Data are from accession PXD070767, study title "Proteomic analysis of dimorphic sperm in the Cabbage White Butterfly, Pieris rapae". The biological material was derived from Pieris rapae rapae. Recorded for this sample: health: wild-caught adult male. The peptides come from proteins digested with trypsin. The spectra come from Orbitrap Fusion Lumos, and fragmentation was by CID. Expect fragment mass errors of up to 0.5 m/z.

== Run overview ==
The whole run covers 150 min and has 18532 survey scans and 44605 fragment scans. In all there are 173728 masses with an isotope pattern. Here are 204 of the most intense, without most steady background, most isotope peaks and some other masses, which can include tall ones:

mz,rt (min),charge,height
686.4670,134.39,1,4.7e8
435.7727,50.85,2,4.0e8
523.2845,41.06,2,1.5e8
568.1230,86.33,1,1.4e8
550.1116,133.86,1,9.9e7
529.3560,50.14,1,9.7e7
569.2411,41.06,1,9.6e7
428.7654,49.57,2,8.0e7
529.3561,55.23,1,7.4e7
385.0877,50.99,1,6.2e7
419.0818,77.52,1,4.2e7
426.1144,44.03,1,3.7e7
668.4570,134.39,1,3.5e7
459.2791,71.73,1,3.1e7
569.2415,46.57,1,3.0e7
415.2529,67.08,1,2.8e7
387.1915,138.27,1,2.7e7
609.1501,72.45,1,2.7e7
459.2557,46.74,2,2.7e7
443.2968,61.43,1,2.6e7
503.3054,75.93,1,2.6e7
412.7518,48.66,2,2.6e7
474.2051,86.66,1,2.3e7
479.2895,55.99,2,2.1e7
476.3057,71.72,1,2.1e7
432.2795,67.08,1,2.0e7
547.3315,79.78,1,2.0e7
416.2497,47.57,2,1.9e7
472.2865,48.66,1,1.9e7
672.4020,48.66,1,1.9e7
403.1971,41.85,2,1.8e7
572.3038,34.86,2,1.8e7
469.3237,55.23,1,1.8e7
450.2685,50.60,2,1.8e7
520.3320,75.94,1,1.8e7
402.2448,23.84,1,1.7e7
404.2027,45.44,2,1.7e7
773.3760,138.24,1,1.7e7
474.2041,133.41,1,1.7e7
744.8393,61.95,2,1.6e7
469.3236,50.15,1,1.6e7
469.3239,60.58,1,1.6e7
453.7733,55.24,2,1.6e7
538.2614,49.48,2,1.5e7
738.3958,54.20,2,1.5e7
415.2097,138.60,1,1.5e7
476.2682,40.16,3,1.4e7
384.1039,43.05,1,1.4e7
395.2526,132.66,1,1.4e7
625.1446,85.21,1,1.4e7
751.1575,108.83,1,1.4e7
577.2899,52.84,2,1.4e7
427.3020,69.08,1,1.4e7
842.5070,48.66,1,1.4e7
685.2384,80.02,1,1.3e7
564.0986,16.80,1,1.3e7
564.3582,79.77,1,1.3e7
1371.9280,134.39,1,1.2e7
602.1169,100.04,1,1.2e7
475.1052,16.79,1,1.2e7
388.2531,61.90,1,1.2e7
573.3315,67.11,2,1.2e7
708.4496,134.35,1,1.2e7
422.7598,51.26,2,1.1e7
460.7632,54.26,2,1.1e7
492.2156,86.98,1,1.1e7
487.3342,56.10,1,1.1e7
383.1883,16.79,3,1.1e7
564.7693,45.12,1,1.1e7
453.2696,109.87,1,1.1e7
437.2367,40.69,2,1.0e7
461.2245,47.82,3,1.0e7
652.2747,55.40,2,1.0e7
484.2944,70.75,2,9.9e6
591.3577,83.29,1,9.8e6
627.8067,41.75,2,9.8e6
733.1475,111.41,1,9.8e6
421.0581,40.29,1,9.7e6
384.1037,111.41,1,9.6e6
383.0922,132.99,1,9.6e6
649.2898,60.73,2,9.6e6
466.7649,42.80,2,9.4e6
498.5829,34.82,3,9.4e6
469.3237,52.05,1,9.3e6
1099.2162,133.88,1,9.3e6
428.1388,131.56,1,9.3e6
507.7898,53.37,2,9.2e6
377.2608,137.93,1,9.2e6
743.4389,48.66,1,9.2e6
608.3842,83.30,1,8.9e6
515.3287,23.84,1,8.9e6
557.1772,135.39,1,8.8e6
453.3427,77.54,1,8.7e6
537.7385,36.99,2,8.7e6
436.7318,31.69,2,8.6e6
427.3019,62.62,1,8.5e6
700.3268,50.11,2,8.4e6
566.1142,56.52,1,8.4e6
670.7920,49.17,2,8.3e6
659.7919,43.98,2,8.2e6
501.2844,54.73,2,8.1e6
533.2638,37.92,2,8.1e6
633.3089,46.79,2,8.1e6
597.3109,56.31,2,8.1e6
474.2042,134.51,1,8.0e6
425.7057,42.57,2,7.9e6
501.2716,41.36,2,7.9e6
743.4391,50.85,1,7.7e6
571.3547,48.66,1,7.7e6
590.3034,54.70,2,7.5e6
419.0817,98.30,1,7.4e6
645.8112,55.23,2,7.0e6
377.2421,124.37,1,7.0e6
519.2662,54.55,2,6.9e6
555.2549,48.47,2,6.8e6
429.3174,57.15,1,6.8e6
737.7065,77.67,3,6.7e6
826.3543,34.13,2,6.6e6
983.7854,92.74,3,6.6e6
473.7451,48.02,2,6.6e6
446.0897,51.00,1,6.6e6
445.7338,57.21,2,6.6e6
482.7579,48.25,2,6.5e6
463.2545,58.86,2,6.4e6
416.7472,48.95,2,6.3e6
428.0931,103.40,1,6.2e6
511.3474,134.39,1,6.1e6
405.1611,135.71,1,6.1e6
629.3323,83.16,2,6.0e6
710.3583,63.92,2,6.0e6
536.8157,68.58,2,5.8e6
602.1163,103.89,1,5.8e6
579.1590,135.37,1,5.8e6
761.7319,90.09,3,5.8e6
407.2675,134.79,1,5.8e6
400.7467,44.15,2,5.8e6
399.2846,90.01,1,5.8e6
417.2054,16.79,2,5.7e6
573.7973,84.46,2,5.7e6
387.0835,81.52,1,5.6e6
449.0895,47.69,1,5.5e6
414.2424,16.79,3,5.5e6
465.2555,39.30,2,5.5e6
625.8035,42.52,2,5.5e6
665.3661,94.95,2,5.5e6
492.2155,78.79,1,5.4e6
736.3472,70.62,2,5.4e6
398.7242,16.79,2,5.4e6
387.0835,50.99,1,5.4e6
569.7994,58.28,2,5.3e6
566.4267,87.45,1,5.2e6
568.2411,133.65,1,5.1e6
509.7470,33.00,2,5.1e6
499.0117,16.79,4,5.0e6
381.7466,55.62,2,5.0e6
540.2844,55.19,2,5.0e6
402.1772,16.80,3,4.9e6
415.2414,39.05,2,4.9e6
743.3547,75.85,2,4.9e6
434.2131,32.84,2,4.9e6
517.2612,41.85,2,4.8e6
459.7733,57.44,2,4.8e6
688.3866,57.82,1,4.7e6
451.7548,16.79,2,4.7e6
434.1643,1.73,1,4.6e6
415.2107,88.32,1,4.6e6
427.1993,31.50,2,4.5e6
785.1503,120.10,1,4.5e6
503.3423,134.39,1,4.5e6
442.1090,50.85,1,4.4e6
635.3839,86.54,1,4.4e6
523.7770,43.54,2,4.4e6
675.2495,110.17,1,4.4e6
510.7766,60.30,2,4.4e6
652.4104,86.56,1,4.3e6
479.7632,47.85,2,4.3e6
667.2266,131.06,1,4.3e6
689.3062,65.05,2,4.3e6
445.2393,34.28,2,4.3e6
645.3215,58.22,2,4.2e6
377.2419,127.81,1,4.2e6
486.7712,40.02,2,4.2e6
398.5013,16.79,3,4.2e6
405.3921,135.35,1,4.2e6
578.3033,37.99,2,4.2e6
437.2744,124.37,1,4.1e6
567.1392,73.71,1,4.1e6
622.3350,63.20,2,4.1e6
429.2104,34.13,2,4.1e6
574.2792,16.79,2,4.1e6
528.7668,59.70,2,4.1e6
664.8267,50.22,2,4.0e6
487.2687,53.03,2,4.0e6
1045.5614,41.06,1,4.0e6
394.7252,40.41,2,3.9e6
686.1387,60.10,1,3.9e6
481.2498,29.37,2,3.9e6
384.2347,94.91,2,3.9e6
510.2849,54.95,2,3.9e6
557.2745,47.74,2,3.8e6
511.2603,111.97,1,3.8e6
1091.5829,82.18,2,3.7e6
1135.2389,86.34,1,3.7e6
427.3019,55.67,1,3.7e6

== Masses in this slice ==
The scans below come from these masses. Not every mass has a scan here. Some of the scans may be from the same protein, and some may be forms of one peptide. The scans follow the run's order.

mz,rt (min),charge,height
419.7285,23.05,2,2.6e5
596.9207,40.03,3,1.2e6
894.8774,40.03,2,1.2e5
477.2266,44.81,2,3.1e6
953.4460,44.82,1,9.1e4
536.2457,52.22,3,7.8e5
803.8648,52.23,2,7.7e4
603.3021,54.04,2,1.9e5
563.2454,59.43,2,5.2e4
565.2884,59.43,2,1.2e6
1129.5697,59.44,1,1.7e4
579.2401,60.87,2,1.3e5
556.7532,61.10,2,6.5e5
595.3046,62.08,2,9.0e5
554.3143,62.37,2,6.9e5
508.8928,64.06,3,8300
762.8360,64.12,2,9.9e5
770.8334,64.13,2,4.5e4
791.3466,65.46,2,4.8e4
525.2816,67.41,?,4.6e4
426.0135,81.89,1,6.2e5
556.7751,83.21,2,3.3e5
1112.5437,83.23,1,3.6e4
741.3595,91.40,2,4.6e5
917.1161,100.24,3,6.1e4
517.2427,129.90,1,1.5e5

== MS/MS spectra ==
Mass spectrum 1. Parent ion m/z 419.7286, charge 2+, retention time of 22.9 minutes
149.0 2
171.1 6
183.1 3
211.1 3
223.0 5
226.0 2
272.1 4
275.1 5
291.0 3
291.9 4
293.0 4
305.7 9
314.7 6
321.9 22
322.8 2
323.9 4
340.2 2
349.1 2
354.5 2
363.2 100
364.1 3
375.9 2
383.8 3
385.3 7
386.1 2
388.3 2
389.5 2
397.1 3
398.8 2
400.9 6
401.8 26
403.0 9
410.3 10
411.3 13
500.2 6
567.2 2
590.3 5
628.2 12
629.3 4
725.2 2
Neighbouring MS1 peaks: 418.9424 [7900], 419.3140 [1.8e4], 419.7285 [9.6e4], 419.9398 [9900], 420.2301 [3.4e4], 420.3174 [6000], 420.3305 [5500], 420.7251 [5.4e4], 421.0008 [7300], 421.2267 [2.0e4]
Assignments: y2 272.1; y4 500.2; y5 628.2; y5^2+ 314.7; y6^2+ 363.2; b2 211.1; b5 567.2; b3-17 321.9; a2 183.1; p-18^2+ 410.3; y5 iso1 629.3
Sequence: LPQNNPR, near certain
From: Peptidase S1 domain-containing protein (PIBRA_LOCUS12788, A0A9P0TY50, Pieris brassicae)

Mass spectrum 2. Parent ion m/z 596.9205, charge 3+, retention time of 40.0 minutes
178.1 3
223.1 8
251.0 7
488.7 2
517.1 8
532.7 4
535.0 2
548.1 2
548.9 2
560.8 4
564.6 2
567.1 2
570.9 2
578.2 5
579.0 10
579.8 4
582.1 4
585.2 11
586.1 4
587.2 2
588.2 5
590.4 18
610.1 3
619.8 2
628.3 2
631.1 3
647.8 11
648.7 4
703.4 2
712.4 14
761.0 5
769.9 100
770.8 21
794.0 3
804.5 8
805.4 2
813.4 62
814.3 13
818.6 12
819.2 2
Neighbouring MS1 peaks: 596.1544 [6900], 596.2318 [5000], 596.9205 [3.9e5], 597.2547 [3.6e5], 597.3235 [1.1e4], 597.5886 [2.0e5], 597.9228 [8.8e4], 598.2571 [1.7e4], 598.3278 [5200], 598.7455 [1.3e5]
Assignments: y4 517.1; y5 631.1; y8^2+ 532.7; y9^2+ 590.4; y10^2+ 647.8; y11^2+ 712.4; y12^2+ 769.9; y13^2+ 813.4; b2 251.0; b5 610.1; a2 223.1
Sequence: YSDEDDRYNNPC(+57.02)IK, near certain
From: Peptidase S1 domain-containing protein (PIBRA_LOCUS12788, A0A9P0TY50, Pieris brassicae)

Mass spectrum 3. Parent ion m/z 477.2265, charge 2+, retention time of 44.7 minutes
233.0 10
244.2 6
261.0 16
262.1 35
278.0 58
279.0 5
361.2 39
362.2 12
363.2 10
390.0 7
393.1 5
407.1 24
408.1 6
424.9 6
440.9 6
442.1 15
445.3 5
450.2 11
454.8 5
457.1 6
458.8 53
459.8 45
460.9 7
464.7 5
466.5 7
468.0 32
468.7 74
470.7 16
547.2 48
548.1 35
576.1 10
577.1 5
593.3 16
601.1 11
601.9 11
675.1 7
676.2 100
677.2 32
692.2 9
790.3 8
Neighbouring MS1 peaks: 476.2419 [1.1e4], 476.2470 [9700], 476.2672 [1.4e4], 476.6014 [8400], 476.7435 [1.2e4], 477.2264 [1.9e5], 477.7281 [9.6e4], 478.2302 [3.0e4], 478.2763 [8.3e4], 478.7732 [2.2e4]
Assignments: y2 262.1; y3 361.2; y4 547.2; y5 676.2; y6 790.3; b2 278.0; b3 407.1; b4 593.3; b5 692.2; y2-18 244.2; b2-17 261.0; b3-17 390.0; b4-17 576.1; p-18^2+ 468.0; y3 iso1 362.2; b3 iso1 408.1; y5 iso1 677.2
Sequence: YNEWVSR, near certain
From: Peptidase S1 domain-containing protein (PIBRA_LOCUS12788, A0A9P0TY50, Pieris brassicae)

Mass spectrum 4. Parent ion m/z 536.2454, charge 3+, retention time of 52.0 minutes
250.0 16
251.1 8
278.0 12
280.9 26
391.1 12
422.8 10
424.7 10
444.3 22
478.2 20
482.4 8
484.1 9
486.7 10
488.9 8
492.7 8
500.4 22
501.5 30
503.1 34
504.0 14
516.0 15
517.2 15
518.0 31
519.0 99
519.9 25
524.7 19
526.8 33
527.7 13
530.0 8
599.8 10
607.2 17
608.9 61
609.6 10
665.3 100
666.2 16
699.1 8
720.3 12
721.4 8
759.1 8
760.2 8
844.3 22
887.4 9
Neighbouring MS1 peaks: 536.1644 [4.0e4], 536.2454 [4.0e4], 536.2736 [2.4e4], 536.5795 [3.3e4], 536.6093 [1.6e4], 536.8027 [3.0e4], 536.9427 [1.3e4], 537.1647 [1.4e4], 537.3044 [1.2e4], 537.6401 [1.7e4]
Assignments: y4 517.2; y8^2+ 478.2; y10^2+ 608.9; y11^2+ 665.3; b2 278.0; b3 391.1; b8^2+ 488.9; a2 250.0
Sequence: NYIFDGHENDNIR, near certain
From: Peptidase S1 domain-containing protein (PIBRA_LOCUS12788, A0A9P0TY50, Pieris brassicae)

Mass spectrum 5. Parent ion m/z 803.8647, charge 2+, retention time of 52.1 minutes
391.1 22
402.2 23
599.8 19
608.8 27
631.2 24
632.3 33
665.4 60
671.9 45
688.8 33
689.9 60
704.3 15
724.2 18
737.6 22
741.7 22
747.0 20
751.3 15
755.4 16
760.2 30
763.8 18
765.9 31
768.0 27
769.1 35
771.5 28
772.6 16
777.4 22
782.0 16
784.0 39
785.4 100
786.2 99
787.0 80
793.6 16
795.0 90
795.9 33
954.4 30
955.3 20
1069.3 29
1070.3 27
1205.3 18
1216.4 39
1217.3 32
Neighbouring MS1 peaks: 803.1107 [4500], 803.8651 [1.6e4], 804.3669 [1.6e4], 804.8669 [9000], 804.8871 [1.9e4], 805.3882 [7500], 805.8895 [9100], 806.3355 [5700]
Same neutral mass as scan 4, at another charge and at about the same time. The peaks in common include that scan's b3, y10^2+ and y11^2+.
Assignments: y3 402.2; y5 631.2; y6 760.2; y8 954.4; y9 1069.3; y10 1216.4; y10^2+ 608.8; y11^2+ 665.4; y12^2+ 747.0; b3 391.1; b10 1205.3; y10-18^2+ 599.8; p-18^2+ 795.0; y8 iso1 955.3; y10 iso1 1217.3
Sequence: NYIFDGHENDNIR, near certain
From: Peptidase S1 domain-containing protein (PIBRA_LOCUS12788, A0A9P0TY50, Pieris brassicae)

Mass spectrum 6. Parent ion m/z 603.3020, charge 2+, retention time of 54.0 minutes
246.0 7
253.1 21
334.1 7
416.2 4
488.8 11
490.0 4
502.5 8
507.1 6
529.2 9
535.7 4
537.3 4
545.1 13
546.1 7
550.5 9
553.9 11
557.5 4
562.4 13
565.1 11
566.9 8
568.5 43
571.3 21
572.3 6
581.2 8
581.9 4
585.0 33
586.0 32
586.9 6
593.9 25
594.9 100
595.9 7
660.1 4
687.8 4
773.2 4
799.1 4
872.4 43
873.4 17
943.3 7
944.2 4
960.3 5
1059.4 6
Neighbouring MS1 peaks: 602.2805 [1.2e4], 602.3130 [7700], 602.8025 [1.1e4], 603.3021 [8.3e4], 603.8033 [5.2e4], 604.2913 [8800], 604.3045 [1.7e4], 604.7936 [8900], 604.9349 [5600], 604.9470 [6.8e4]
Assignments: y2 246.0; y4 416.2; y5 529.2; y8 872.4; b2 334.1; b8 960.3; b9 1059.4; b4-17 545.1; b5-17 660.1; b6-17 773.2; b8-17 943.3; y8 iso1 873.4; b8-17 iso1 944.2
Sequence: WM(+15.99)NNDIAVVK, near certain
From: Peptidase S1 domain-containing protein (PIBRA_LOCUS12788, A0A9P0TY50, Pieris brassicae)

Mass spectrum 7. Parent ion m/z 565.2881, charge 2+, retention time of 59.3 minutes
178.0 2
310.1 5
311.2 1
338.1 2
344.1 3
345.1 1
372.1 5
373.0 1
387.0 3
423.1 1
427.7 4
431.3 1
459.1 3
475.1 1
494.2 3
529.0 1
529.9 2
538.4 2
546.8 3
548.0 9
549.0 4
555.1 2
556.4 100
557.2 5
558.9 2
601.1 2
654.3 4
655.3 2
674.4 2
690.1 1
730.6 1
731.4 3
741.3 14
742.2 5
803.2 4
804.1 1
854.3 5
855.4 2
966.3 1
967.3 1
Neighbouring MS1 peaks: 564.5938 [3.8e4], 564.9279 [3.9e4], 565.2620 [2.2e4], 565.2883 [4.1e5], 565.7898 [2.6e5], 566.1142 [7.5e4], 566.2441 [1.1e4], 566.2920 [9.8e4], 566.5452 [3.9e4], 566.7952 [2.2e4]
Assignments: y2 310.1; y4 494.2; y5 654.3; y6 741.3; y7 854.3; y7^2+ 427.7; b3-17 372.1; b4-17 459.1; b7-17 803.2; p-18^2+ 556.4; b3-17 iso1 373.0; y5 iso1 655.3; y6 iso1 742.2; b7-17 iso1 804.1; y7 iso1 855.4
Sequence: QFISC(+57.02)AIYK, near certain
From: Peptidase S1 domain-containing protein (PIBRA_LOCUS12788, A0A9P0TY50, Pieris brassicae)

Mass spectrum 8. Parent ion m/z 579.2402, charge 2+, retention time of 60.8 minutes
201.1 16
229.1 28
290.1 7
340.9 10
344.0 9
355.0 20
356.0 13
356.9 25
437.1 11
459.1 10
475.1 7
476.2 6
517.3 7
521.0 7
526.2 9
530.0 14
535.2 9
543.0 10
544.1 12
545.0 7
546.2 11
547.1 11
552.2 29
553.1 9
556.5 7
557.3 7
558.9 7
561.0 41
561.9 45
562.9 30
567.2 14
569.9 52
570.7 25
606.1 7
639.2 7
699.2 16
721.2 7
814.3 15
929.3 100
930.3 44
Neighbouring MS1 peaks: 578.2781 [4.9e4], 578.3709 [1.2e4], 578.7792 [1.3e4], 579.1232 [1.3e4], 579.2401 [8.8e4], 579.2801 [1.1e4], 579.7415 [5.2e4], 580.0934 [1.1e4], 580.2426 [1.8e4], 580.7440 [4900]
Assignments: y2 290.1; y3 437.1; y4 552.2; y5 699.2; y6 814.3; y7 929.3; b2 229.1; b3 344.0; b4 459.1; b5 606.1; b6 721.2; y4-17 535.2; a2 201.1; p-18^2+ 569.9; y4 iso1 553.1; y7 iso1 930.3
Sequence: VEDDFDFDR, near certain
From: Peptidase S1 domain-containing protein (PIBRA_LOCUS12788, A0A9P0TY50, Pieris brassicae)

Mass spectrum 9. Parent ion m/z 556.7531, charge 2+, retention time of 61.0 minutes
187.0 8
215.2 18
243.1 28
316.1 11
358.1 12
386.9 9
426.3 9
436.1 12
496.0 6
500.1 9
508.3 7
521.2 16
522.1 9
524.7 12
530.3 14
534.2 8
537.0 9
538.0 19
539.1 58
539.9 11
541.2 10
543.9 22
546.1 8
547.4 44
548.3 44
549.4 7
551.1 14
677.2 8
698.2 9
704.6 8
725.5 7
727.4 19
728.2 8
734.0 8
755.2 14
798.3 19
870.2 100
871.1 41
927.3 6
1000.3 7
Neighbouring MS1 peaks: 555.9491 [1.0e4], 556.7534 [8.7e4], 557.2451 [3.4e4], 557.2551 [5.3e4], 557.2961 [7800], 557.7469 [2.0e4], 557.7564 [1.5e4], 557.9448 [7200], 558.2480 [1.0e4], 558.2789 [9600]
Assignments: y3 436.1; y4 551.1; y5 698.2; y6 755.2; y7 870.2; y8^2+ 500.1; b2 243.1; b3 358.1; b6 677.2; a2 215.2; a5 or y4-17 534.2; p-18^2+ 547.4; y7 iso1 871.1
Sequence: IEDGFDFNR, near certain
From: Peptidase S1 domain-containing protein (PIBRA_LOCUS12788, A0A9P0TY50, Pieris brassicae)

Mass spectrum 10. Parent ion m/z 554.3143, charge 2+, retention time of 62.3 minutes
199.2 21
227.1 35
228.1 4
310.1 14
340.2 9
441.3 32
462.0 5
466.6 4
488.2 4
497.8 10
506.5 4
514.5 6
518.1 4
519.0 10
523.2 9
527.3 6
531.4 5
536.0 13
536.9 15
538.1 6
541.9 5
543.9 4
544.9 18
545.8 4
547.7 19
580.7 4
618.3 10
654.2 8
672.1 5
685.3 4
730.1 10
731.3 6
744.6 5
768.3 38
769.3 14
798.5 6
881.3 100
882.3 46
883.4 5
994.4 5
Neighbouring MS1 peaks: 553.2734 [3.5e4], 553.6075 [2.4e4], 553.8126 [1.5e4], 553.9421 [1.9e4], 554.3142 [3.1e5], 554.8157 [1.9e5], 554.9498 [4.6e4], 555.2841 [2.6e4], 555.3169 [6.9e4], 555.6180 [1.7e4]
Assignments: y2 310.1; y5 654.2; y6 768.3; y7 881.3; y7^2+ 441.3; y8 994.4; y8^2+ 497.8; b2 227.1; b3 340.2; b6 685.3; b7 798.5; a2 199.2; y6 iso1 769.3; y7 iso1 882.3
Sequence: ILINC(+57.02)AIYK, near certain
From: Peptidase S1 domain-containing protein (PIBRA_LOCUS12788, A0A9P0TY50, Pieris brassicae)

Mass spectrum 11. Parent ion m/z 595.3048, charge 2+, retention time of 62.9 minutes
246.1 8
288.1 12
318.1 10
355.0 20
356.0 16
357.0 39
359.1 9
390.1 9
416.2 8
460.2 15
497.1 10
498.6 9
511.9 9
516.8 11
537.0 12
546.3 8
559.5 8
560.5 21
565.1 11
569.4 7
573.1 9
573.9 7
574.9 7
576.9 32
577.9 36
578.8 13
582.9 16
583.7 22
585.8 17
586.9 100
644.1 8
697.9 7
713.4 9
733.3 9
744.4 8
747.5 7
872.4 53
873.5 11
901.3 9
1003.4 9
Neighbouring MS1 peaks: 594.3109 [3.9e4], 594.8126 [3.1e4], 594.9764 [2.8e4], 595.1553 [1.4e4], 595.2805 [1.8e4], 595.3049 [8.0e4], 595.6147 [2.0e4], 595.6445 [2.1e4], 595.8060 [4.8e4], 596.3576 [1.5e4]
Relative to scan 6, the neutral mass is about 15.99 Da lighter. The peaks in common include scan 6's y2, y4 and y8. Moved by the same mass: scan 6's b2 to 318.1.
Assignments: y2 246.1; y4 416.2; y8 872.4; y9 1003.4; b2 318.1; b4 546.3; b5-17 644.1; y8 iso1 873.5
Sequence: WMNNDIAVVK, very likely
From: Peptidase S1 domain-containing protein (PIBRA_LOCUS12788, A0A9P0TY50, Pieris brassicae)

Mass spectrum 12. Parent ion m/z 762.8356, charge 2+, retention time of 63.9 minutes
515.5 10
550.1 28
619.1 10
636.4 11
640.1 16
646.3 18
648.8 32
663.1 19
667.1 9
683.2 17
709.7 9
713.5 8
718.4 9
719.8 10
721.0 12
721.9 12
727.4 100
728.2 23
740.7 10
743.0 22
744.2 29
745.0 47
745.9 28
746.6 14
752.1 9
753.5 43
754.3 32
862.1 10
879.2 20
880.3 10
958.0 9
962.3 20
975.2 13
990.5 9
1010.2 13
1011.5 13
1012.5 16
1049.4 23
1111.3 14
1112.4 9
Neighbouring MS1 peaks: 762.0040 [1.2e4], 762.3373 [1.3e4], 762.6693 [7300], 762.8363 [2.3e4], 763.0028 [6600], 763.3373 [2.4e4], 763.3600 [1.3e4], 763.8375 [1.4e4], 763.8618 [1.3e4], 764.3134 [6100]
Assignments: y4 550.1; y5 663.1; y7 879.2; y8 1010.2; y9 1111.3; y11^2+ 648.8; b8 862.1; b9 975.2; p-18^2+ 753.5; y7 iso1 880.3; y9 iso1 1112.4
Sequence: DIGQTMSEIC(+57.02)NEK, near certain
From: Peptidase S1 domain-containing protein (PIBRA_LOCUS12788, A0A9P0TY50, Pieris brassicae)

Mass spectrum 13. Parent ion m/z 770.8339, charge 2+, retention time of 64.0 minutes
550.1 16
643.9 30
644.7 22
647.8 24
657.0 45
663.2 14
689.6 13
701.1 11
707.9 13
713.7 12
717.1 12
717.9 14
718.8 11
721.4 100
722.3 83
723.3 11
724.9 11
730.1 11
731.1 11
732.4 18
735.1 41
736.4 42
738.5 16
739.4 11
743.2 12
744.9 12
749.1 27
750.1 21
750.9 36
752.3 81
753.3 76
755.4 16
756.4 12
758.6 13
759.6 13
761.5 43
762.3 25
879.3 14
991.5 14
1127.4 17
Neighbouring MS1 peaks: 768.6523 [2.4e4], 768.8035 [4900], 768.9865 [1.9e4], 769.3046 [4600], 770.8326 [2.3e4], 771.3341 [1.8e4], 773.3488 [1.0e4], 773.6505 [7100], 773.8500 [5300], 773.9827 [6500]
Relative to scan 12, this peptide measures about 16.00 Da heavier. Shared peaks include that scan's y4, y5 and y7. Shifted by that mass, divided by the ion's charge: that scan's b9 to 991.5, y9 to 1127.4, y11^2+ to 657.0.
Assignments: y4 550.1; y5 663.2; y7 879.3; y9 1127.4; y11^2+ 657.0; b7 749.1; b9 991.5; p-18^2+ 761.5
Sequence: DIGQTM(+15.99)SEIC(+57.02)NEK, near certain
From: Peptidase S1 domain-containing protein (PIBRA_LOCUS12788, A0A9P0TY50, Pieris brassicae)

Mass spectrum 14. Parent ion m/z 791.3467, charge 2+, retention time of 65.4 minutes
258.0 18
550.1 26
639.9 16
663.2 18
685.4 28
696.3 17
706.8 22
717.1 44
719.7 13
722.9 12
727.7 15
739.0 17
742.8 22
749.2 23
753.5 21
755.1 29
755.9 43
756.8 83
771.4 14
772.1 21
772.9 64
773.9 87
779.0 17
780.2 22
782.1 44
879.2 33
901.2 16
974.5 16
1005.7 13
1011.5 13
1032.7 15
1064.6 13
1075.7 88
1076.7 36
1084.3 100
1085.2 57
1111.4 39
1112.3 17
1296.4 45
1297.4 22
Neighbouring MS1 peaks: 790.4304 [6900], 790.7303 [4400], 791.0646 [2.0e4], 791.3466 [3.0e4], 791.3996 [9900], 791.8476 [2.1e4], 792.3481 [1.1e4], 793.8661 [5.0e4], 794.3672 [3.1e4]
Assignments: y4 550.1; y5 663.2; y7 879.2; y9 1111.4; y11 1296.4; y11-18^2+ 639.9; y12-18^2+ 696.3; b8-18 901.2; a2 or y2-18 258.0; p-18^2+ 782.1; y9 iso1 1112.3; y11 iso1 1297.4
Sequence: (+57.02)-DIGQTMSEIC(+57.02)NEK, long shot
From: Peptidase S1 domain-containing protein (PIBRA_LOCUS12788, A0A9P0TY50, Pieris brassicae), if the peptide is right

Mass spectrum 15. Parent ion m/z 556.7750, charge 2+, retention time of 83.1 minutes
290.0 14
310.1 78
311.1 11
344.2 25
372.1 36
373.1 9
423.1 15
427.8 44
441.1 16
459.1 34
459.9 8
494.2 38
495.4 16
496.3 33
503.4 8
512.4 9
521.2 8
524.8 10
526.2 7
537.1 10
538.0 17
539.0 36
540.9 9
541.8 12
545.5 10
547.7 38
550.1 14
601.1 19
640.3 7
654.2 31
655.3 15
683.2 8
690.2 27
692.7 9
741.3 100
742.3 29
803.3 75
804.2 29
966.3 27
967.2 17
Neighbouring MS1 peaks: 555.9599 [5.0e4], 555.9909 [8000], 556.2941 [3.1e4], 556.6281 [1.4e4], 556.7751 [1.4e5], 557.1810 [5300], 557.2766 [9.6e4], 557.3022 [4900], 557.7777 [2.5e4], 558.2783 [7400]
Compared with scan 7, the neutral mass is about 17.03 Da lighter. Shared peaks include that scan's y2, y4, y5, y6 and y7^2+.
Assignments: y2 310.1; y3 423.1; y4 494.2; y5 654.2; y6 741.3; y7^2+ 427.8; b3 372.1; b4 459.1; b6 690.2; b7 803.3; b8 966.3; b4-18 441.1; b5-18 601.1; a3 344.2; p-18^2+ 547.7; b3 iso1 373.1; y5 iso1 655.3; y6 iso1 742.3; b7 iso1 804.2; b8 iso1 967.2
Sequence: (-17.03)-QFISC(+57.02)AIYK, near certain
From: Peptidase S1 domain-containing protein (PIBRA_LOCUS12788, A0A9P0TY50, Pieris brassicae)

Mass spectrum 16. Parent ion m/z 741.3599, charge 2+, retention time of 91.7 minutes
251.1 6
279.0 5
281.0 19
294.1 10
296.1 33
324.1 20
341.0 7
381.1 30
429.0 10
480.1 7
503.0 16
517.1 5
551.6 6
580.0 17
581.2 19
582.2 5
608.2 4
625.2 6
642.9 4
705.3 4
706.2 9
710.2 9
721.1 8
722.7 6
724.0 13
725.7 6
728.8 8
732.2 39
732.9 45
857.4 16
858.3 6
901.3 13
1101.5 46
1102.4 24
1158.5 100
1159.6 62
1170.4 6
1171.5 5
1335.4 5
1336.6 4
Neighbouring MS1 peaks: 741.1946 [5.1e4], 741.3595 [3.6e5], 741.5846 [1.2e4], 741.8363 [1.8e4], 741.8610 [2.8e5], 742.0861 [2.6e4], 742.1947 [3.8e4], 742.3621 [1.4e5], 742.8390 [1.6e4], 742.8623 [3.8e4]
Assignments: y2 294.1; y4 480.1; y5 581.2; y7 857.4; y7^2+ 429.0; y8^2+ 503.0; y9 1101.5; y10 1158.5; y10^2+ 580.0; b2 324.1; b3 381.1; b5 625.2; b7 901.3; b11 1335.4; b5-17 608.2; b10-18 1170.4; a2 296.1; a6 710.2; p-18^2+ 732.2; y5 iso1 582.2; y7 iso1 858.3; y9 iso1 1102.4; y10 iso1 1159.6; b10-18 iso1 1171.5; b11 iso1 1336.6
Sequence: C(+57.02)YGPFLYTSVFK, near certain
From: Peptidase S1 domain-containing protein (PIBRA_LOCUS12788, A0A9P0TY50, Pieris brassicae)

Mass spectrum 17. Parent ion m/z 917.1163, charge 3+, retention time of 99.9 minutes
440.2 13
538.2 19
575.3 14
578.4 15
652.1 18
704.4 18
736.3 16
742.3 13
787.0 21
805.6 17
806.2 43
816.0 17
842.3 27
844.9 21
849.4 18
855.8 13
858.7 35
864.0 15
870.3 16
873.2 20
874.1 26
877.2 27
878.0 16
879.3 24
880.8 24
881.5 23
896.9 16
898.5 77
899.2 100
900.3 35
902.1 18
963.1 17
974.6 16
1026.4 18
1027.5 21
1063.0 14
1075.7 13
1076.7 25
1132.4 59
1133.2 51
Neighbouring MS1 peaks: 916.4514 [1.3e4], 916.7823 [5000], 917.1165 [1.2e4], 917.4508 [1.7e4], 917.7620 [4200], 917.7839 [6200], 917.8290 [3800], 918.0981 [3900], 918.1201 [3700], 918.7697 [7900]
Assignments: y5 575.3; y7 806.2; y8 877.2; b8 899.2; b14^2+ 842.3; b17-18^2+ 963.1; y8 iso1 878.0; b8 iso1 900.3
Sequence: WLC(+57.02)GGVIIHEEYILTSAAC(+57.02)IEDAK at M+1, long shot
From: Peptidase S1 domain-containing protein (PIBRA_LOCUS12788, A0A9P0TY50, Pieris brassicae), if the peptide is right

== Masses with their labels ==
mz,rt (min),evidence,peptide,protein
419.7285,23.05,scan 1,LPQNNPR,Peptidase S1 domain-containing protein (A0A9P0TY50)
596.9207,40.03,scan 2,YSDEDDRYNNPC(+57.02)IK,Peptidase S1 domain-containing protein (A0A9P0TY50)
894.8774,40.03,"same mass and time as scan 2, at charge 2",YSDEDDRYNNPC(+57.02)IK,Peptidase S1 domain-containing protein (A0A9P0TY50)
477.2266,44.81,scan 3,YNEWVSR,Peptidase S1 domain-containing protein (A0A9P0TY50)
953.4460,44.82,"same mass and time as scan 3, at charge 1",YNEWVSR,Peptidase S1 domain-containing protein (A0A9P0TY50)
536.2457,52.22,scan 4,NYIFDGHENDNIR,Peptidase S1 domain-containing protein (A0A9P0TY50)
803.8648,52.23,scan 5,NYIFDGHENDNIR,Peptidase S1 domain-containing protein (A0A9P0TY50)
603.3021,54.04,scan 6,WM(+15.99)NNDIAVVK,Peptidase S1 domain-containing protein (A0A9P0TY50)
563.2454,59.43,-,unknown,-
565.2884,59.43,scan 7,QFISC(+57.02)AIYK,Peptidase S1 domain-containing protein (A0A9P0TY50)
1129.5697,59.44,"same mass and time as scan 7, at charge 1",QFISC(+57.02)AIYK,Peptidase S1 domain-containing protein (A0A9P0TY50)
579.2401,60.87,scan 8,VEDDFDFDR,Peptidase S1 domain-containing protein (A0A9P0TY50)
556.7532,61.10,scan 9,IEDGFDFNR,Peptidase S1 domain-containing protein (A0A9P0TY50)
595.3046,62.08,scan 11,WMNNDIAVVK,Peptidase S1 domain-containing protein (A0A9P0TY50)
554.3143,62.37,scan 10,ILINC(+57.02)AIYK,Peptidase S1 domain-containing protein (A0A9P0TY50)
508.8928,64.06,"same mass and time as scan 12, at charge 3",DIGQTMSEIC(+57.02)NEK,Peptidase S1 domain-containing protein (A0A9P0TY50)
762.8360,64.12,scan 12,DIGQTMSEIC(+57.02)NEK,Peptidase S1 domain-containing protein (A0A9P0TY50)
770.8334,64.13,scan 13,DIGQTM(+15.99)SEIC(+57.02)NEK,Peptidase S1 domain-containing protein (A0A9P0TY50)
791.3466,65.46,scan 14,(+57.02)-DIGQTMSEIC(+57.02)NEK (only a guess),"Peptidase S1 domain-containing protein (A0A9P0TY50), if the peptide is right"
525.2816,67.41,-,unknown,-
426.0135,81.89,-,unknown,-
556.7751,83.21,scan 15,(-17.03)-QFISC(+57.02)AIYK,Peptidase S1 domain-containing protein (A0A9P0TY50)
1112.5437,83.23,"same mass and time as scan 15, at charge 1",(-17.03)-QFISC(+57.02)AIYK,Peptidase S1 domain-containing protein (A0A9P0TY50)
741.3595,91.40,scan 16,C(+57.02)YGPFLYTSVFK,Peptidase S1 domain-containing protein (A0A9P0TY50)
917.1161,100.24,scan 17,WLC(+57.02)GGVIIHEEYILTSAAC(+57.02)IEDAK at M+1 (only a guess),"Peptidase S1 domain-containing protein (A0A9P0TY50), if the peptide is right"
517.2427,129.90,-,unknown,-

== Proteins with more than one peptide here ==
- Scans 1, 2, 3, 4, 5, 6, 7, 8, 9, 10, 11, 12, 13, 15 and 16: 11 peptides of Peptidase S1 domain-containing protein (PIBRA_LOCUS12788, A0A9P0TY50, Pieris brassicae). These scans cover residues 273-279, 370-378, 572-580, 735-748, 762-793, 832-838, 880-892, 982-993 and 996-1004 of its 1050 residues. Scans 14 and 17 may belong here too.